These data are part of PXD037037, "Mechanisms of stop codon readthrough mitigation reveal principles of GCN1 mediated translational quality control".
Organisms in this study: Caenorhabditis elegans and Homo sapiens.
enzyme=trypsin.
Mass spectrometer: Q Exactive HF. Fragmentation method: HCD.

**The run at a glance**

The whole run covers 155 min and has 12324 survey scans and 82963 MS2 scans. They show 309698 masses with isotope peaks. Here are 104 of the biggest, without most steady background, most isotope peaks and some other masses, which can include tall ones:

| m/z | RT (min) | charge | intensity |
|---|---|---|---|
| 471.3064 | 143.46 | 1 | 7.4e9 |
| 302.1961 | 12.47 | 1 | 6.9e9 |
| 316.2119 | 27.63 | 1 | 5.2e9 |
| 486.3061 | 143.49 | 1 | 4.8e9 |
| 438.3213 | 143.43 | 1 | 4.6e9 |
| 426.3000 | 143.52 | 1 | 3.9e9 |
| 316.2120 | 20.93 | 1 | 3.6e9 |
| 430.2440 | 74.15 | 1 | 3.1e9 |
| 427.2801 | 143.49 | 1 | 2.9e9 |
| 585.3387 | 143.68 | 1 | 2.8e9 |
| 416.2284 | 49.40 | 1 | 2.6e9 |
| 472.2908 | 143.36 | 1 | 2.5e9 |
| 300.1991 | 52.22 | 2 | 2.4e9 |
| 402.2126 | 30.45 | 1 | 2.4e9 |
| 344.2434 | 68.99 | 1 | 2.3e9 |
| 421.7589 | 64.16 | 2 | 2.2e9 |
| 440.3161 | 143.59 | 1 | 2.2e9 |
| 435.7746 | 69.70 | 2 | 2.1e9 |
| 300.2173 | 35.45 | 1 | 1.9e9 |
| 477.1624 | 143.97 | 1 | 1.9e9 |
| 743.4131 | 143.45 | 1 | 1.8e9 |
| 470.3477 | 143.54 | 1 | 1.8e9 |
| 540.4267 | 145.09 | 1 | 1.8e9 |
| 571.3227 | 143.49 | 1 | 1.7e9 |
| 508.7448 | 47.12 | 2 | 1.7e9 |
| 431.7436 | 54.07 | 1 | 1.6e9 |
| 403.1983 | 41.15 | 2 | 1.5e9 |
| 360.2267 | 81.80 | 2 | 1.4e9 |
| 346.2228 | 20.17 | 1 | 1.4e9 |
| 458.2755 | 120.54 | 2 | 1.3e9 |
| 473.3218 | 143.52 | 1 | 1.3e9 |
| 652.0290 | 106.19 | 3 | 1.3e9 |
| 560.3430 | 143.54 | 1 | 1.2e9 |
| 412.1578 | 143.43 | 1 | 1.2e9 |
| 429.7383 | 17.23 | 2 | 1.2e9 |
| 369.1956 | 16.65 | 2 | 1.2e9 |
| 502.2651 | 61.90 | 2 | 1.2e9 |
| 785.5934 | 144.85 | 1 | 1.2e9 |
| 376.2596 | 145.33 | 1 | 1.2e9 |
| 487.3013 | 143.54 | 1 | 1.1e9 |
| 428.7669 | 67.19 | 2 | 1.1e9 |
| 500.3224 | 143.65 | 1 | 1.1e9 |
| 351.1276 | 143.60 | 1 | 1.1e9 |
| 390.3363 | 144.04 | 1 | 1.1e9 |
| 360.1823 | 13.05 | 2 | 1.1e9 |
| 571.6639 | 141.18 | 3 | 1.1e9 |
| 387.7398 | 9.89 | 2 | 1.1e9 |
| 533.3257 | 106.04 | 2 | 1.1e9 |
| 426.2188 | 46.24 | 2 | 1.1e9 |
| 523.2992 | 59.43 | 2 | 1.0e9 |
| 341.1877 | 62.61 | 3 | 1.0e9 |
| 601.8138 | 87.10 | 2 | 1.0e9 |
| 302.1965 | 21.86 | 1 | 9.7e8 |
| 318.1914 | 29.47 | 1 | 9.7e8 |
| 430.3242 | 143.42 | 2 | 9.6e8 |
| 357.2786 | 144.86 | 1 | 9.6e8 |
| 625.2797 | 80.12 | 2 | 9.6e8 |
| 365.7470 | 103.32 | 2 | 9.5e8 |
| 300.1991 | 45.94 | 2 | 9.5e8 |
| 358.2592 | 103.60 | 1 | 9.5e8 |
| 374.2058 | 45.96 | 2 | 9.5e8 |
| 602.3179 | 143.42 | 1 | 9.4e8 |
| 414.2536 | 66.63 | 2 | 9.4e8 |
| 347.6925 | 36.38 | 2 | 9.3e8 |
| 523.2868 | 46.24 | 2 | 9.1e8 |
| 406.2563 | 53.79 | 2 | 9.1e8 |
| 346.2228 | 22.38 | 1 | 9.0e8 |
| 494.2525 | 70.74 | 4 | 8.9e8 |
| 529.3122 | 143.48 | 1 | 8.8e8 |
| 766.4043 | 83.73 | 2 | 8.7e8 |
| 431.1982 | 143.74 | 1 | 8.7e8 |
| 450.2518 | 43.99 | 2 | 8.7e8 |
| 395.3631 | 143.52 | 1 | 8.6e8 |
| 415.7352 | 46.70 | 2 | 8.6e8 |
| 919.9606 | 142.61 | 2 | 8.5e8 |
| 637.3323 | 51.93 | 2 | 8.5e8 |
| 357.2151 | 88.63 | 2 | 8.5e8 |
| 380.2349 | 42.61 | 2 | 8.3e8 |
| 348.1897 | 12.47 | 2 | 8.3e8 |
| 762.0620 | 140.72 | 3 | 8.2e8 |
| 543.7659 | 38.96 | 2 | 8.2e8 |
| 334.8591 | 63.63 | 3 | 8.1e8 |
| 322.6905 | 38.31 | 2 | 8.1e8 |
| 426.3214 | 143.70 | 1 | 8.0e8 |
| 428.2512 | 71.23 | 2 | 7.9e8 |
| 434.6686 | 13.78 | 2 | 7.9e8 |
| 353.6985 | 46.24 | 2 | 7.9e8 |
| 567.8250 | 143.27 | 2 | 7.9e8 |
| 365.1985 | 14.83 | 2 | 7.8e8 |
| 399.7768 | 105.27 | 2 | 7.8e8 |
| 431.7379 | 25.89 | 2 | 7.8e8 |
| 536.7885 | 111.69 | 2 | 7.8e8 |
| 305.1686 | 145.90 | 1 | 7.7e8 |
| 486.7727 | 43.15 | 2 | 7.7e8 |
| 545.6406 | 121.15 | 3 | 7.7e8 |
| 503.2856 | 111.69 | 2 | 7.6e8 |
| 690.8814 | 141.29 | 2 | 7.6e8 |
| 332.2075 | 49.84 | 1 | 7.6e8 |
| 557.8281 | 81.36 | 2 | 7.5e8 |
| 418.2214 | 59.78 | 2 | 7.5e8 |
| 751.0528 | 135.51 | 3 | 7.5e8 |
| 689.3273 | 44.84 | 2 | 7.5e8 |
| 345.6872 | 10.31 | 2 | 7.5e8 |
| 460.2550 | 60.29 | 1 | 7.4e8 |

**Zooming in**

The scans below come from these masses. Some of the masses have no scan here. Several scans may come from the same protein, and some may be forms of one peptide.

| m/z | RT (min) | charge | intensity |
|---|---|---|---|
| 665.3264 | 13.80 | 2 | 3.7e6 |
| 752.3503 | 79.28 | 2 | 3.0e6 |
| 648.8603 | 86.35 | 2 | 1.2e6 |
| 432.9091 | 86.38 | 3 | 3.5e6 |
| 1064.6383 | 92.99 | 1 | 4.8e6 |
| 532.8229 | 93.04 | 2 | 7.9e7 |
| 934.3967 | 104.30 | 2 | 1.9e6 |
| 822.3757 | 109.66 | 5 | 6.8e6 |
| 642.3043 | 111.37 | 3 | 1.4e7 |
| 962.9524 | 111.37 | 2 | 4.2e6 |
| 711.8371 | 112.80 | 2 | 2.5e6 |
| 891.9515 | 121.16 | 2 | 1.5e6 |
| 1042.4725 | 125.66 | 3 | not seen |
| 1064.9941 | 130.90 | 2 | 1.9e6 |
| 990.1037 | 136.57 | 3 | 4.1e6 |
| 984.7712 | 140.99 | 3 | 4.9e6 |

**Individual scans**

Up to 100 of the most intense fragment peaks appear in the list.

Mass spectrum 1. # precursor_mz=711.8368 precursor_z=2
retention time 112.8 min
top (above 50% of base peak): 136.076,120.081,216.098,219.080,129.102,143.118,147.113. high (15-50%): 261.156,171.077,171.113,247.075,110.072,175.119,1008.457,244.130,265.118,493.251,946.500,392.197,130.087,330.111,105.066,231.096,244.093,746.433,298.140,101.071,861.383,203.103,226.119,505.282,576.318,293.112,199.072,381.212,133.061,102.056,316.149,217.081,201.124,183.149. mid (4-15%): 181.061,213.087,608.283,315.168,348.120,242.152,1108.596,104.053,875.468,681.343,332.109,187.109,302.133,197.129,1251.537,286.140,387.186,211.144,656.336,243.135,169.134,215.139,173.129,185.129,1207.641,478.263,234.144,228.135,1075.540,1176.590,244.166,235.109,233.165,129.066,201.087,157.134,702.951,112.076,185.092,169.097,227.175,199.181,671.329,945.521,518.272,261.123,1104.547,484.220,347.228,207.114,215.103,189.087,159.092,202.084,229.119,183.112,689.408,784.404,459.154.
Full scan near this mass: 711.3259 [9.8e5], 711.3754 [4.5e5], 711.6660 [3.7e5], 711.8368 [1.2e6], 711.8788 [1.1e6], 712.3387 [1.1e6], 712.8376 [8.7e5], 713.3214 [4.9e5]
Annotation:
| m/z | ion |
|---|---|
| 147.11 | y1 |
| 261.16 | y2 |
| 392.20 | y3 |
| 505.28 | y4 |
| 576.32 | y5 |
| 689.41 | y6 |
| 746.43 | y7 |
| 875.47 | y8 |
| 946.50 | y9 |
| 1075.54 | y10 |
| 1176.59 | y11 |
| 247.08 | b2 |
| 348.12 | b3 |
| 129.10 | y1-H2O |
| 130.09 | y1-NH3 |
| 244.13 | y2-NH3 |
| 330.11 | b3-H2O |
| 459.15 | b4-H2O |
| 219.08 | a2 |
| 242.15 | internal-GLA |
| 302.13 | internal-TEA |
| 102.06 | imm(E) |
| 104.05 | imm(M) |
Suggested sequence: DMTEAEGLALMNK 99%
Source protein: Proteasome subunit beta type-2 (pbs-4, P91477)

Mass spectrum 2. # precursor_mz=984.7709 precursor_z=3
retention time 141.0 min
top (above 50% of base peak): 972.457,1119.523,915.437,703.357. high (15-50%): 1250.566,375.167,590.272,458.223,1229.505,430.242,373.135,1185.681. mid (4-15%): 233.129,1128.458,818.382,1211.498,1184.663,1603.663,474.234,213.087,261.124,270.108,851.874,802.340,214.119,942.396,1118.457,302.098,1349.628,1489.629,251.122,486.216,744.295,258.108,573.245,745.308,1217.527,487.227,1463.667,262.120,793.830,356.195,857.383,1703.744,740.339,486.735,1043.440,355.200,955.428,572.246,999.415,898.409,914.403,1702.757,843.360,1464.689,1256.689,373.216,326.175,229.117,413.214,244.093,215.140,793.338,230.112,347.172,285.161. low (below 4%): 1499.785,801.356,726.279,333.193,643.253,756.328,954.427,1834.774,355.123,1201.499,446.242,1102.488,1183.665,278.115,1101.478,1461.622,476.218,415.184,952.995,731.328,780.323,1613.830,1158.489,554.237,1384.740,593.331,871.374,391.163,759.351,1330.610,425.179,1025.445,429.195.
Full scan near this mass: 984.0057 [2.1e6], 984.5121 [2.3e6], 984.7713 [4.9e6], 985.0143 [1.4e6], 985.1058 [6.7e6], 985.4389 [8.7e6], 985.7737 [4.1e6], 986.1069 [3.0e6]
Annotation:
| m/z | ion |
|---|---|
| 373.22 | y3 |
| 430.24 | y4 |
| 590.27 | y5 |
| 703.36 | y6 |
| 818.38 | y7 |
| 915.44 | y8 |
| 458.22 | y8 2+ |
| 972.46 | y9 |
| 486.74 | y9 2+ |
| 1119.52 | y10 |
| 1250.57 | y11 |
| 1349.63 | y12 |
| 1463.67 | y13 |
| 258.11 | b3 |
| 373.14 | b4 |
| 486.22 | b5 |
| 942.40 | b9 |
| 999.42 | b10 |
| 1128.46 | b11 |
| 1229.51 | b12 |
| 1489.63 | b14 |
| 745.31 | b14 2+ |
| 1603.66 | b15 |
| 802.34 | b15 2+ |
| 1702.76 | b16 |
| 851.87 | b16 2+ |
| 356.20 | y3-NH3 |
| 413.21 | y4-NH3 |
| 573.25 | y5-NH3 |
| 801.36 | y7-NH3 |
| 898.41 | y8-NH3 |
| 955.43 | y9-NH3 |
| 1102.49 | y10-NH3 |
| 355.12 | b4-H2O |
| 1211.50 | b12-H2O |
| 793.34 | b15-H2O 2+ |
| 793.83 | b15-NH3 2+ |
| 843.36 | b16-NH3 2+ |
| 230.11 | a3 |
| 914.40 | a9 |
| 1461.62 | a14 |
| 213.09 | internal-PD |
| 214.12 | internal-NV |
| 229.12 | internal-DL |
| 233.13 | internal-PY-CO |
| 261.12 | internal-PY |
| 270.11 | internal-GPD |
| 278.12 | internal-YN |
| 302.10 | internal-DAD |
| 375.17 | internal-PYN |
| 415.18 | internal-DADL |
| 425.18 | internal-HGET |
| 474.23 | internal-PYNV |
Suggested sequence: ADADLGDFHGETPYNVMFGPDIC(+57.02)GPTR 99%
Source protein: Calreticulin (crt-1, P27798)

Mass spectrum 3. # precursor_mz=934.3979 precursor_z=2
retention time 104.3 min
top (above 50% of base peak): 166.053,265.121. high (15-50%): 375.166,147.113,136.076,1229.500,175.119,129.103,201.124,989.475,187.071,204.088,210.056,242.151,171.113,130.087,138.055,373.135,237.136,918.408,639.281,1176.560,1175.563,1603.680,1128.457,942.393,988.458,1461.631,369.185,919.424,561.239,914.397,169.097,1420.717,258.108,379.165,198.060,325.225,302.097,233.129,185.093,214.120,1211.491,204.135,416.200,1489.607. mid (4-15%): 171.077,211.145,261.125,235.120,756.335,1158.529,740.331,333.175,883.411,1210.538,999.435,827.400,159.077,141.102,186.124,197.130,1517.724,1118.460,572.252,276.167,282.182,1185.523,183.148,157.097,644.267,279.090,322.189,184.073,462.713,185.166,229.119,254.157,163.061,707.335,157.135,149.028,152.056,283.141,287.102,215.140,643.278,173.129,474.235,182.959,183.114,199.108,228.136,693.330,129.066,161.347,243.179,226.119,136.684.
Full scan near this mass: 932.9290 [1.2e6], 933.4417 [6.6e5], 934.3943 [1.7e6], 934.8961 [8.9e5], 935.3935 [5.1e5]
Relative to scan 2, this peptide measures about 1084.51 Da lighter. The peaks in common include that scan's b3, b4, b9, b11, b12, b14 and b15. Shifted by that mass: that scan's y11 to 166.05 (y1 here), y12 to 265.12 (y2 here), y13 to 379.17 (y3 here).
Annotation:
| m/z | ion |
|---|---|
| 166.05 | y1 |
| 265.12 | y2 |
| 379.17 | y3 |
| 639.28 | y5 |
| 740.33 | y6 |
| 187.07 | b2 |
| 258.11 | b3 |
| 373.14 | b4 |
| 942.39 | b9 |
| 1128.46 | b11 |
| 1229.50 | b12 |
| 1489.61 | b14 |
| 1603.68 | b15 |
| 201.12 | y2-CH4SO |
| 1211.49 | b12-H2O |
| 159.08 | a2 |
| 914.40 | a9 |
| 1461.63 | a14 |
| 302.10 | internal-DAD |
| 375.17 | internal-PYN |
| 474.24 | internal-PYNV |
| 136.08 | imm(Y) |
Suggested sequence: ADADLGDFHGETPYNVM(+15.99) 99%
Source protein: Calreticulin (crt-1, P27798)

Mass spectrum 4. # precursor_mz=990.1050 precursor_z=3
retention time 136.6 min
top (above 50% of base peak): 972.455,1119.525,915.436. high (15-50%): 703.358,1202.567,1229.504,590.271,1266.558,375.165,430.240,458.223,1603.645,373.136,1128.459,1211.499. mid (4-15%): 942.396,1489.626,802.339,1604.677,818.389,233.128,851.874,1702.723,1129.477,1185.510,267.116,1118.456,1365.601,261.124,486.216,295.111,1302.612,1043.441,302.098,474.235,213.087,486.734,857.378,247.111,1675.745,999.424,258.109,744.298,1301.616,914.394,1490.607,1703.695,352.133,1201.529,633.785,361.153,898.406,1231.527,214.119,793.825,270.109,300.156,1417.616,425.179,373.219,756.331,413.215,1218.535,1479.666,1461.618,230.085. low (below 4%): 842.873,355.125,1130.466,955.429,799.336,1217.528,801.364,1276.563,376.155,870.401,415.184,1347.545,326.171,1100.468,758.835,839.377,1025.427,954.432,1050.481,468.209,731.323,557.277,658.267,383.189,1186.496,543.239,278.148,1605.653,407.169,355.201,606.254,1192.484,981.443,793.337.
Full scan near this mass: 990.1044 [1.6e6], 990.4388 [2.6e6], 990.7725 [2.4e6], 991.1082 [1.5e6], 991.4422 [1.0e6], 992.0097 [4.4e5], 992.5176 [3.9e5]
Relative to scan 2, the neutral mass is about 16.00 Da heavier. Shared peaks include scan 2's y5, y6, y7, y8, y8 2+, y9, y9 2+ and y10. Moved by the same mass: scan 2's y11 to 1266.56, y13 to 1479.67.
Annotation:
| m/z | ion |
|---|---|
| 373.22 | y3 |
| 430.24 | y4 |
| 590.27 | y5 |
| 703.36 | y6 |
| 818.39 | y7 |
| 915.44 | y8 |
| 458.22 | y8 2+ |
| 972.46 | y9 |
| 486.73 | y9 2+ |
| 1119.53 | y10 |
| 1266.56 | y11 |
| 633.79 | y11 2+ |
| 1479.67 | y13 |
| 870.40 | y15 2+ |
| 258.11 | b3 |
| 373.14 | b4 |
| 486.22 | b5 |
| 543.24 | b6 |
| 658.27 | b7 |
| 942.40 | b9 |
| 999.42 | b10 |
| 1128.46 | b11 |
| 1229.50 | b12 |
| 1489.63 | b14 |
| 1603.65 | b15 |
| 802.34 | b15 2+ |
| 1702.72 | b16 |
| 851.87 | b16 2+ |
| 413.22 | y4-NH3 |
| 801.36 | y7-NH3 |
| 898.41 | y8-NH3 |
| 954.43 | y9-H2O |
| 955.43 | y9-NH3 |
| 1202.57 | y11-CH4SO |
| 731.32 | y13-H2O 2+ |
| 355.13 | b4-H2O |
| 468.21 | b5-H2O |
| 1211.50 | b12-H2O |
| 606.25 | b12-H2O 2+ |
| 793.34 | b15-H2O 2+ |
| 793.83 | b15-NH3 2+ |
| 842.87 | b16-H2O 2+ |
| 914.39 | a9 |
| 1100.47 | a11 |
| 213.09 | internal-PD |
| 214.12 | internal-NV |
| 233.13 | internal-PY-CO |
| 247.11 | internal-VM(+15.99) |
| 261.12 | internal-PY |
| 267.12 | internal-M(+15.99)F-CO |
| 270.11 | internal-GPD |
| 295.11 | internal-M(+15.99)F |
| 300.16 | internal-ADL |
| 302.10 | internal-DAD |
| 326.17 | internal-PDI |
| 352.13 | internal-M(+15.99)FG |
| 361.15 | internal-NVM(+15.99) |
| 375.17 | internal-PYN |
| 415.18 | internal-DADL |
| 425.18 | internal-HGET |
| 474.24 | internal-PYNV |
Suggested sequence: ADADLGDFHGETPYNVM(+15.99)FGPDIC(+57.02)GPTR 99%
Source protein: Calreticulin (crt-1, P27798)

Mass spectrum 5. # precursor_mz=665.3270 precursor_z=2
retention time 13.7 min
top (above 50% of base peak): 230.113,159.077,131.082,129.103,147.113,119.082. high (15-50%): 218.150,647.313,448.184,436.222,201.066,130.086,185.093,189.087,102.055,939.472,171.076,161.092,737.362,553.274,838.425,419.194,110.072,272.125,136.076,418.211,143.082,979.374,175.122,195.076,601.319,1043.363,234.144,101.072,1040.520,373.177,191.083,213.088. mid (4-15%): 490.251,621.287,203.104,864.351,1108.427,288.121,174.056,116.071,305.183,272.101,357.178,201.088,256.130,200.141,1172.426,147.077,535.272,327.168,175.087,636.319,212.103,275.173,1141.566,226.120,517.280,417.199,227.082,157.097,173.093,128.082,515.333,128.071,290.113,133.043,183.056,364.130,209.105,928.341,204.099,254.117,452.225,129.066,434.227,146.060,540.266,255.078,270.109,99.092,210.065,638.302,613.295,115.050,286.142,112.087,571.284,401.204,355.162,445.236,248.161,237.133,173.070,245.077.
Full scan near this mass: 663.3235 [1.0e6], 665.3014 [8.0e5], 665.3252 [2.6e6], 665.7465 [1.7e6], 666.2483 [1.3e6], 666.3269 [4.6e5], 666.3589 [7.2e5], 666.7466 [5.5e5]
Annotation:
| m/z | ion |
|---|---|
| 147.11 | y1 |
| 234.14 | y2 |
| 305.18 | y3 |
| 434.23 | y4 |
| 535.27 | y5 |
| 636.32 | y6 |
| 737.36 | y7 |
| 838.43 | y8 |
| 939.47 | y9 |
| 1040.52 | y10 |
| 1141.57 | y11 |
| 571.28 | y11 2+ |
| 189.09 | b2 |
| 129.10 | y1-H2O |
| 130.09 | y1-NH3 |
| 417.20 | y4-NH3 |
| 613.30 | y12-NH3 2+ |
| 171.08 | b2-H2O |
| 272.13 | b3-H2O |
| 373.18 | b4-H2O |
| 161.09 | a2 |
| 270.11 | internal-EAS-H2O |
| 288.12 | internal-EAS |
| 102.06 | imm(E) |
Suggested sequence: STTTTTTTTEASK 99%
Source protein: Leucine-rich repeat-containing protein let-4 (sym-1, G5EFP4)

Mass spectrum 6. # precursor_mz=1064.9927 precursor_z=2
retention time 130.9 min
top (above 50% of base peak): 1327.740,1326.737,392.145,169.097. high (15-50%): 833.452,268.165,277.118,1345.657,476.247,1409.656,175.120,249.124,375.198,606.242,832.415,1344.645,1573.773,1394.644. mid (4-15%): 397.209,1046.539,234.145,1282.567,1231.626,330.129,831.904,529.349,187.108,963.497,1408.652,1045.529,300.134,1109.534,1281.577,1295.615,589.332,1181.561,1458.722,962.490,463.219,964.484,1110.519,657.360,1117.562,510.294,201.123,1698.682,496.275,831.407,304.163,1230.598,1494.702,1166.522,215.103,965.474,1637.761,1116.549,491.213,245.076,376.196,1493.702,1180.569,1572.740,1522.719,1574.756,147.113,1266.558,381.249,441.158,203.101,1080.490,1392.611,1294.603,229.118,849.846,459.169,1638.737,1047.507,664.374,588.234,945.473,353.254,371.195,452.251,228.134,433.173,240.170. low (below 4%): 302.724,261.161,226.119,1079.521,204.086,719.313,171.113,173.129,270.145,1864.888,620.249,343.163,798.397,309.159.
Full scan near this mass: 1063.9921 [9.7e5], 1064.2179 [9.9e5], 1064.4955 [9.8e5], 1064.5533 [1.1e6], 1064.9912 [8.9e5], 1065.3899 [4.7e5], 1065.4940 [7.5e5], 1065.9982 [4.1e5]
Annotation: none made
Suggested sequence: none found

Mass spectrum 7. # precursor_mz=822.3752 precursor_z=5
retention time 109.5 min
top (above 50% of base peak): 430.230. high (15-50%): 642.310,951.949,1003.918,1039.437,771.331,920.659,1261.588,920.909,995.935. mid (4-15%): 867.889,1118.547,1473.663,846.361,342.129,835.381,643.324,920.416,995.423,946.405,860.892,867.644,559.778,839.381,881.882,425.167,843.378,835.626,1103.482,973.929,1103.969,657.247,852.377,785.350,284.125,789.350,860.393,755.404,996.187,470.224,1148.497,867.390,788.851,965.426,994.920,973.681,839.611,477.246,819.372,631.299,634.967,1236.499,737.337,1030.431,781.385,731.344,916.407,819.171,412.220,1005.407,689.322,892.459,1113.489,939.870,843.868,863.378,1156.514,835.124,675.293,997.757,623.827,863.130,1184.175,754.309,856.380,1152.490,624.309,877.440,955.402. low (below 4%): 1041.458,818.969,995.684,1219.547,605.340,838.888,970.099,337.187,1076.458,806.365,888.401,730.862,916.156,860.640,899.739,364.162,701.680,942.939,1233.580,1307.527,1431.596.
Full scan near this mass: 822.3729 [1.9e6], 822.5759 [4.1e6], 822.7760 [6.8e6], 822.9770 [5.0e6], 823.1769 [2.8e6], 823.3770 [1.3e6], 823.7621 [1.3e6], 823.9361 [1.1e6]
Annotation:
| m/z | ion |
|---|---|
| 430.23 | y4 |
| 642.31 | y6 |
| 892.46 | y8 |
| 1118.55 | y10 |
| 559.78 | y10 2+ |
| 623.83 | y11 2+ |
| 781.39 | y13 2+ |
| 951.95 | y16 2+ |
| 634.97 | y16 3+ |
| 470.22 | b4 |
| 771.33 | b6 |
| 731.34 | b11 2+ |
| 788.85 | b12 2+ |
| 846.36 | b13 2+ |
| 881.88 | b14 2+ |
| 946.41 | b15 2+ |
| 1003.92 | b16 2+ |
| 1039.44 | b17 2+ |
| 1103.48 | b18 2+ |
| 1431.60 | b23 2+ |
| 412.22 | y4-H2O |
| 942.94 | y16-H2O 2+ |
| 337.19 | b3-H2O |
| 754.31 | b6-NH3 |
| 994.92 | b16-H2O 2+ |
| 1030.43 | b17-H2O 2+ |
| 818.97 | p-NH3 5+ |
| 284.13 | internal-PDA |
| 342.13 | internal-PED |
| 364.16 | internal-PEH |
| 425.17 | internal-PDPD |
| 477.25 | internal-PEHI |
| 657.25 | internal-PEDWE |
| 689.32 | internal-PEHIPD |
| 785.35 | internal-PEDWEK |
| 789.35 | b12 2+ M+1 |
| 819.17 | p-NH3 5+ M+1 |
| 819.37 | p-NH3 5+ M+2 |
| 995.42 | b16-H2O 2+ M+1 |
Suggested sequence: KPEDWDEREYIDDAEDAKPEDWEKPEHIPDPDAK 99%
Source protein: Calreticulin (crt-1, P27798)

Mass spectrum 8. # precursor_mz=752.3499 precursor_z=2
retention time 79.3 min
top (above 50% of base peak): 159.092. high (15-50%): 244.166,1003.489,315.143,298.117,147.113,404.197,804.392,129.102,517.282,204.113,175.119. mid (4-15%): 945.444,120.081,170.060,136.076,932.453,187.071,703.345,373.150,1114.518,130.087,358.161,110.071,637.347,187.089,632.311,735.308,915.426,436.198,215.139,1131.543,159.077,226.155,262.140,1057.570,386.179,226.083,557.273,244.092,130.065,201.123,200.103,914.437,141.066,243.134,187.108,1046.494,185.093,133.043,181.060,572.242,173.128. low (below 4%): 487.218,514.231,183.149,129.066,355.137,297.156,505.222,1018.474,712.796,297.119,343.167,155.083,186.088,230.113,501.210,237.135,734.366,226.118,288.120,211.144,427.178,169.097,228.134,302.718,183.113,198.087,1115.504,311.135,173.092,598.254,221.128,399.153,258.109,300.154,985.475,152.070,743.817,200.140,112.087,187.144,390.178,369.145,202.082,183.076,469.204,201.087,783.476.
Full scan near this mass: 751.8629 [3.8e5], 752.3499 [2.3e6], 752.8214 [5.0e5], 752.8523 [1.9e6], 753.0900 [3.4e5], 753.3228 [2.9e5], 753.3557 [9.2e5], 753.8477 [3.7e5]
Annotation:
| m/z | ion |
|---|---|
| 147.11 | y1 |
| 244.17 | y2 |
| 404.20 | y3 |
| 517.28 | y4 |
| 632.31 | y5 |
| 703.35 | y6 |
| 804.39 | y7 |
| 932.45 | y8 |
| 1003.49 | y9 |
| 1131.54 | y10 |
| 187.07 | b2 |
| 373.15 | b3 |
| 501.21 | b4 |
| 572.24 | b5 |
| 129.10 | y1-H2O |
| 130.09 | y1-NH3 |
| 226.16 | y2-H2O |
| 343.17 | y6-H2O 2+ |
| 914.44 | y8-H2O |
| 915.43 | y8-NH3 |
| 985.48 | y9-H2O |
| 1114.52 | y10-NH3 |
| 557.27 | y10-H2O 2+ |
| 355.14 | b3-H2O |
| 159.08 | a2 |
| 155.08 | internal-TA-H2O |
| 173.09 | internal-TA |
| 200.10 | internal-QA |
| 230.11 | internal-QT |
| 288.12 | internal-TAD |
| 300.15 | internal-ADL |
| 315.14 | internal-WQ |
| 386.18 | internal-WQA |
| 133.04 | imm(C(cam)) |
| 159.09 | imm(W) |
Suggested sequence: GEWQAQTADLC(+57.02)PK 99%
Source protein: Leucine-rich repeat-containing protein let-4 (sym-1, G5EFP4)
Probably mixed in: IEDVTPIPSDC(+57.02)TR, charge 2, m/z 751.86; its peaks: y1 175.12, b2 243.13, b3 358.16, y3 436.20, y6 735.31, y8 945.44, y9 1046.49

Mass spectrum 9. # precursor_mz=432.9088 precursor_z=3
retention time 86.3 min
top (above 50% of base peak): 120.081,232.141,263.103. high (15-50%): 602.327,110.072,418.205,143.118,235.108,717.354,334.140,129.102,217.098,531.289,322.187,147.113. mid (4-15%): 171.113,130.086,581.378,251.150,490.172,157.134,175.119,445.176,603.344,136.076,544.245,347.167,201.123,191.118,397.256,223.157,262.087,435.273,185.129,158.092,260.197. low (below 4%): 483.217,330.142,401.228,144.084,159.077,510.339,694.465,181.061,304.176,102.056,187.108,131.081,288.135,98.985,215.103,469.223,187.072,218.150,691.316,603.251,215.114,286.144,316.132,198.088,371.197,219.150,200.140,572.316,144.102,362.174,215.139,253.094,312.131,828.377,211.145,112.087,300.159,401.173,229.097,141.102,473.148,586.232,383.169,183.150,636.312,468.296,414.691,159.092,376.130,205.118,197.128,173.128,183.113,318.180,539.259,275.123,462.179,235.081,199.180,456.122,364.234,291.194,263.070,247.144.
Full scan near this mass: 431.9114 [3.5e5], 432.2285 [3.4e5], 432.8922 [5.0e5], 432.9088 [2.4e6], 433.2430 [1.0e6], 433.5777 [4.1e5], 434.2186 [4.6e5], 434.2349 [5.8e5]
Annotation:
| m/z | ion |
|---|---|
| 147.11 | y1 |
| 260.20 | y2 |
| 397.26 | y3 |
| 510.34 | y4 |
| 581.38 | y5 |
| 291.19 | y5 2+ |
| 694.47 | y6 |
| 262.09 | b2 |
| 376.13 | b3 |
| 490.17 | b4 |
| 603.25 | b5 |
| 129.10 | y1-H2O |
| 130.09 | y1-NH3 |
| 198.09 | b2-CH4SO |
| 312.13 | b3-CH4SO |
| 473.15 | b4-NH3 |
| 539.26 | b5-CH4SO |
| 586.23 | b5-NH3 |
| 462.18 | a4 |
| 110.07 | imm(H) |
Suggested sequence: NM(+15.99)NNLIALHIK 90%
Source protein: Leucine-rich repeat-containing protein let-4 (sym-1, G5EFP4)

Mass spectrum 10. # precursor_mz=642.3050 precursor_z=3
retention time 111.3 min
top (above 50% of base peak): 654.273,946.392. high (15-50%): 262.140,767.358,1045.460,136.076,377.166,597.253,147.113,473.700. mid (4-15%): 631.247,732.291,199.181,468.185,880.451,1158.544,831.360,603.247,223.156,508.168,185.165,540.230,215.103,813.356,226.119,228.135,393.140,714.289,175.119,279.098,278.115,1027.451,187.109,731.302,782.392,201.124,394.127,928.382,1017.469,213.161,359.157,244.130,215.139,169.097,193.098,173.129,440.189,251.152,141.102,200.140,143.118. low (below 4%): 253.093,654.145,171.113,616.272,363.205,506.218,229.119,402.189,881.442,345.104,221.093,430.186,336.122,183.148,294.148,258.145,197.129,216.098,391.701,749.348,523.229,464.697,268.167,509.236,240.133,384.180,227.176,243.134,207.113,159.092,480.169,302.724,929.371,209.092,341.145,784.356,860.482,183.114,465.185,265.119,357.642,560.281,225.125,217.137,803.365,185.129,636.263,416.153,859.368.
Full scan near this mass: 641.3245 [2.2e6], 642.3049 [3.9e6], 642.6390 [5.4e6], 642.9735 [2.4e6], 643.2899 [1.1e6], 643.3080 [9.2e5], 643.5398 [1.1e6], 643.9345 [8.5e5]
Annotation:
| m/z | ion |
|---|---|
| 147.11 | y1 |
| 262.14 | y2 |
| 377.17 | y3 |
| 540.23 | y4 |
| 597.25 | y5 |
| 654.27 | y6 |
| 767.36 | y7 |
| 384.18 | y7 2+ |
| 216.10 | b2 |
| 468.19 | b4 |
| 631.25 | b5 |
| 732.29 | b6 |
| 831.36 | b7 |
| 946.39 | b8 |
| 473.70 | b8 2+ |
| 1045.46 | b9 |
| 523.23 | b9 2+ |
| 1158.54 | b10 |
| 244.13 | y2-H2O |
| 359.16 | y3-H2O |
| 636.26 | y6-H2O |
| 749.35 | y7-H2O |
| 714.29 | b6-H2O |
| 357.64 | b6-H2O 2+ |
| 813.36 | b7-H2O |
| 928.38 | b8-H2O |
| 929.37 | b8-NH3 |
| 464.70 | b8-H2O 2+ |
| 465.19 | b8-NH3 2+ |
| 1027.45 | b9-H2O |
| 440.19 | a4 |
| 803.37 | a7 |
| 1017.47 | a9 |
| 143.12 | internal-IG-CO |
| 171.11 | internal-IG |
| 173.13 | internal-TV-CO |
| 183.11 | internal-TV-H2O |
| 185.17 | internal-VL-CO |
| 187.11 | internal-VD-CO |
| 193.10 | internal-GY-CO |
| 199.18 | internal-LI-CO |
| 201.12 | internal-TV |
| 213.16 | internal-VL |
| 215.10 | internal-VD |
| 221.09 | internal-GY |
| 227.18 | internal-LI |
| 228.14 | internal-IGG |
| 253.09 | internal-DH |
| 265.12 | internal-YT |
| 278.12 | internal-GGY |
| 279.10 | internal-YD |
| 336.12 | internal-GYD |
| 393.14 | internal-GGYD |
| 394.13 | internal-YDD |
| 416.15 | internal-DHY |
| 136.08 | imm(Y) |
Suggested sequence: SQDHYTVDVLIGGYDDK 99%
Source protein: Proteasome subunit beta type-2 (pbs-4, P91477)

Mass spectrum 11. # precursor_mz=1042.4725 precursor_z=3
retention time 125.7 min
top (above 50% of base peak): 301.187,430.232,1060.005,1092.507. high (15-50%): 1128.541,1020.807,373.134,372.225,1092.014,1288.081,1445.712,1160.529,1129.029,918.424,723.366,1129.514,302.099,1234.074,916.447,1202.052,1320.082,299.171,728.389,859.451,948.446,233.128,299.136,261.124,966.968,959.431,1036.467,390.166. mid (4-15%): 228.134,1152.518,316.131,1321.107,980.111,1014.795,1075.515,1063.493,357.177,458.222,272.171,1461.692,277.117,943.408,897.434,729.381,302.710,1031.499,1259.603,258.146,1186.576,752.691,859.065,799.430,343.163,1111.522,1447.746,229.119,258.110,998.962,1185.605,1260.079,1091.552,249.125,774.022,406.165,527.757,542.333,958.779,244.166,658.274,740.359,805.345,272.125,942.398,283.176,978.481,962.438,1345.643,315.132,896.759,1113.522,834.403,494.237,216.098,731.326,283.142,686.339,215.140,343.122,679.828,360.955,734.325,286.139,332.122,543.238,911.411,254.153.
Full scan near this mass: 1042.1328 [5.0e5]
Annotation:
| m/z | ion |
|---|---|
| 859.45 | y7 |
| 430.23 | y7 2+ |
| 1128.54 | y10 |
| 948.45 | y16 2+ |
| 998.96 | y17 2+ |
| 1063.49 | y18 2+ |
| 1092.01 | y19 2+ |
| 1160.53 | y20 2+ |
| 1234.07 | y21 2+ |
| 1320.08 | y23 2+ |
| 980.11 | y26 3+ |
| 258.11 | b3 |
| 373.13 | b4 |
| 543.24 | b6 |
| 658.27 | b7 |
| 805.35 | b8 |
| 942.40 | b9 |
| 527.76 | y9-NH3 2+ |
| 1111.52 | y10-NH3 |
| 916.45 | y16-CH4SO 2+ |
| 966.97 | y17-CH4SO 2+ |
| 1031.50 | y18-CH4SO 2+ |
| 1060.01 | y19-CH4SO 2+ |
| 1020.81 | p-CH4SO 3+ |
| 1036.47 | p-NH3 3+ |
| 286.14 | internal-DLG |
| 302.10 | internal-DAD |
| 357.18 | internal-ADLG |
| 943.41 | b9 M+1 |
| 1092.51 | y19 2+ M+1 |
Suggested sequence: ADADLGDFHGETPYNVM(+15.99)FGPDIC(+57.02)GPTRR with an M+1 precursor 75%; ADADLGDFHGETP(+15.99)YNVMFGPDIC(+57.02)GPTRR with an M+1 precursor 15%
Source protein: Calreticulin (crt-1, P27798)

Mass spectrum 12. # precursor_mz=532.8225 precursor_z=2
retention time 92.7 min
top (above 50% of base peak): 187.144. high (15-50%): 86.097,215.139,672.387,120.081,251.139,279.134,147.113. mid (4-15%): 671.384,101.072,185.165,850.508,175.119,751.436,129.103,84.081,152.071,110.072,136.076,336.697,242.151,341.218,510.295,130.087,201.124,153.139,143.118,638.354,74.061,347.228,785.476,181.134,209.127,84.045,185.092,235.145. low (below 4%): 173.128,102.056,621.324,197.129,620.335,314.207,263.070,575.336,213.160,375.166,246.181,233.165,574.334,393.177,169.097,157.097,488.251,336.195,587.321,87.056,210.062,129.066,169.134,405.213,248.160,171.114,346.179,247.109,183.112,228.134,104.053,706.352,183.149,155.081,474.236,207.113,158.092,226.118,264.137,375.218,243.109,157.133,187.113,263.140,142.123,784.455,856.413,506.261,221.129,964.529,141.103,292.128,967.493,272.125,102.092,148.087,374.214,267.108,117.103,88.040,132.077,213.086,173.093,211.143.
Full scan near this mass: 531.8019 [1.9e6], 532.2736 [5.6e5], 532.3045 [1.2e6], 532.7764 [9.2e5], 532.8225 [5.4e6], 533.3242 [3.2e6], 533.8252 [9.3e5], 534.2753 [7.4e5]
Annotation:
| m/z | ion |
|---|---|
| 147.11 | y1 |
| 246.18 | y2 |
| 347.23 | y3 |
| 510.30 | y4 |
| 638.35 | y5 |
| 751.44 | y6 |
| 850.51 | y7 |
| 215.14 | b2 |
| 314.21 | b3 |
| 129.10 | y1-H2O |
| 130.09 | y1-NH3 |
| 620.34 | y5-H2O |
| 621.32 | y5-NH3 |
| 197.13 | b2-H2O |
| 74.06 | a1 |
| 187.14 | a2 |
| 173.13 | internal-TV-CO |
| 183.11 | internal-TV-H2O |
| 185.17 | internal-LV-CO |
| 201.12 | internal-TV |
| 213.16 | internal-LV |
| 242.15 | internal-IQ |
| 264.14 | internal-QY-CO |
| 292.13 | internal-QY |
| 341.22 | internal-VIQ |
| 375.17 | internal-QYT-H2O |
| 393.18 | internal-QYT |
| 405.21 | internal-IQY |
| 506.26 | internal-IQYT |
| 84.05 | imm(Q-NH3) |
| 84.08 | imm(K-NH3) |
| 86.10 | imm(L/I) |
| 101.07 | imm(Q) |
| 136.08 | imm(Y) |
Suggested sequence: TLVIQYTVK 99%
Source protein: Calreticulin (crt-1, P27798) (or a close relative)

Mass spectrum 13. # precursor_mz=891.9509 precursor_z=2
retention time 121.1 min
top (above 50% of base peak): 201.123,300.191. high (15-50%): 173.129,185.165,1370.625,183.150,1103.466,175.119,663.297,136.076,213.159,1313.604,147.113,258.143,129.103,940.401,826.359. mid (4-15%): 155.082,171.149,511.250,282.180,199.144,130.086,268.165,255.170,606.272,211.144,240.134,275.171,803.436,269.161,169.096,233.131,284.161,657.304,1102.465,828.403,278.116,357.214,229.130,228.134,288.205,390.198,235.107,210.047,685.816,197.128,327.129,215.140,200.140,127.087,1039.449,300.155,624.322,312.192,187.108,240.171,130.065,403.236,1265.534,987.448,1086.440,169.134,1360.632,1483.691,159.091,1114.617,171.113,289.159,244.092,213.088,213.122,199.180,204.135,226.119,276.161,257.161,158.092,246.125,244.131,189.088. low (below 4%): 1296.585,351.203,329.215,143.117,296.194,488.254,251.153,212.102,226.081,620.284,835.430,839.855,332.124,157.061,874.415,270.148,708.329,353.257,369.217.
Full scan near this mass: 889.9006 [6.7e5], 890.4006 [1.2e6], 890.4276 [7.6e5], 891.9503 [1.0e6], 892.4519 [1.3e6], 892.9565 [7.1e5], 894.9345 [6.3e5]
Annotation:
| m/z | ion |
|---|---|
| 147.11 | y1 |
| 275.17 | y2 |
| 390.20 | y3 |
| 606.27 | y5 |
| 663.30 | y6 |
| 826.36 | y7 |
| 940.40 | y8 |
| 1103.47 | y9 |
| 1313.60 | y11 |
| 657.30 | y11 2+ |
| 1370.63 | y12 |
| 685.82 | y12 2+ |
| 201.12 | b2 |
| 300.19 | b3 |
| 129.10 | y1-H2O |
| 130.09 | y1-NH3 |
| 257.16 | y2-H2O |
| 258.14 | y2-NH3 |
| 1086.44 | y9-NH3 |
| 1296.59 | y11-NH3 |
| 282.18 | b3-H2O |
| 173.13 | a2 |
| 127.09 | internal-GP-CO |
| 143.12 | internal-IG-CO |
| 155.08 | internal-GP |
| 171.11 | internal-IG |
| 183.15 | internal-PI-CO |
| 185.17 | internal-LV-CO |
| 211.14 | internal-PI |
| 213.16 | internal-LV |
| 244.09 | internal-DQ |
| 268.17 | internal-IGP |
| 278.12 | internal-YN |
| 488.25 | internal-PIYN |
| 136.08 | imm(Y) |
Suggested sequence: SLVIGPIYNYGSEDQK 99%
Source protein: Probable glutaryl-CoA dehydrogenase, mitochondrial (F54D5.7, Q20772)

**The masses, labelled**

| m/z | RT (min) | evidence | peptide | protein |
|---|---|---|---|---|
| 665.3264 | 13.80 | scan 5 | STTTTTTTTEASK | sym-1 |
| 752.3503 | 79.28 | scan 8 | GEWQAQTADLC(+57.02)PK | sym-1 |
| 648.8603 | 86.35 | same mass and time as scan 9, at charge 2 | NM(+15.99)NNLIALHIK | sym-1 |
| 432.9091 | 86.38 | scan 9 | NM(+15.99)NNLIALHIK | sym-1 |
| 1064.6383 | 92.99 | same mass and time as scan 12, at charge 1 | TLVIQYTVK | crt-1 (or a close relative) |
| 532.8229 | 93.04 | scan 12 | TLVIQYTVK | crt-1 (or a close relative) |
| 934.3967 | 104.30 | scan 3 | ADADLGDFHGETPYNVM(+15.99) | crt-1 |
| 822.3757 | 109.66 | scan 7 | KPEDWDEREYIDDAEDAKPEDWEKPEHIPDPDAK | crt-1 |
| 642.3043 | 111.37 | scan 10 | SQDHYTVDVLIGGYDDK | pbs-4 |
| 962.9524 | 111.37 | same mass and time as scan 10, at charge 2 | SQDHYTVDVLIGGYDDK | pbs-4 |
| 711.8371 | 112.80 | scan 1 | DMTEAEGLALMNK | pbs-4 |
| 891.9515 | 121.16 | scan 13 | SLVIGPIYNYGSEDQK | F54D5.7 |
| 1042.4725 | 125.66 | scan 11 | ADADLGDFHGETPYNVM(+15.99)FGPDIC(+57.02)GPTRR with an M+1 precursor (site uncertain) | crt-1 |
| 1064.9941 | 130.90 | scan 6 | not assigned | - |
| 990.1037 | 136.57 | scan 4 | ADADLGDFHGETPYNVM(+15.99)FGPDIC(+57.02)GPTR | crt-1 |
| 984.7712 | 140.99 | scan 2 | ADADLGDFHGETPYNVMFGPDIC(+57.02)GPTR | crt-1 |

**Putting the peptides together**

- Scans 1 and 10: 2 peptides of Proteasome subunit beta type-2 (pbs-4, P91477). These scans cover residues 95-111 and 153-165 of its 199 residues.
- Scans 2, 3, 4, 7, 11 and 12: 5 peptides of Calreticulin (crt-1, P27798). These scans cover residues 86-94, 111-138 and 210-243 of its 395 residues. 1 of the peptides could also come from a close relative.
- Scans 5, 8 and 9: 3 peptides of Leucine-rich repeat-containing protein let-4 (sym-1, G5EFP4). These scans cover residues 203-213, 435-447 and 541-553 of its 680 residues.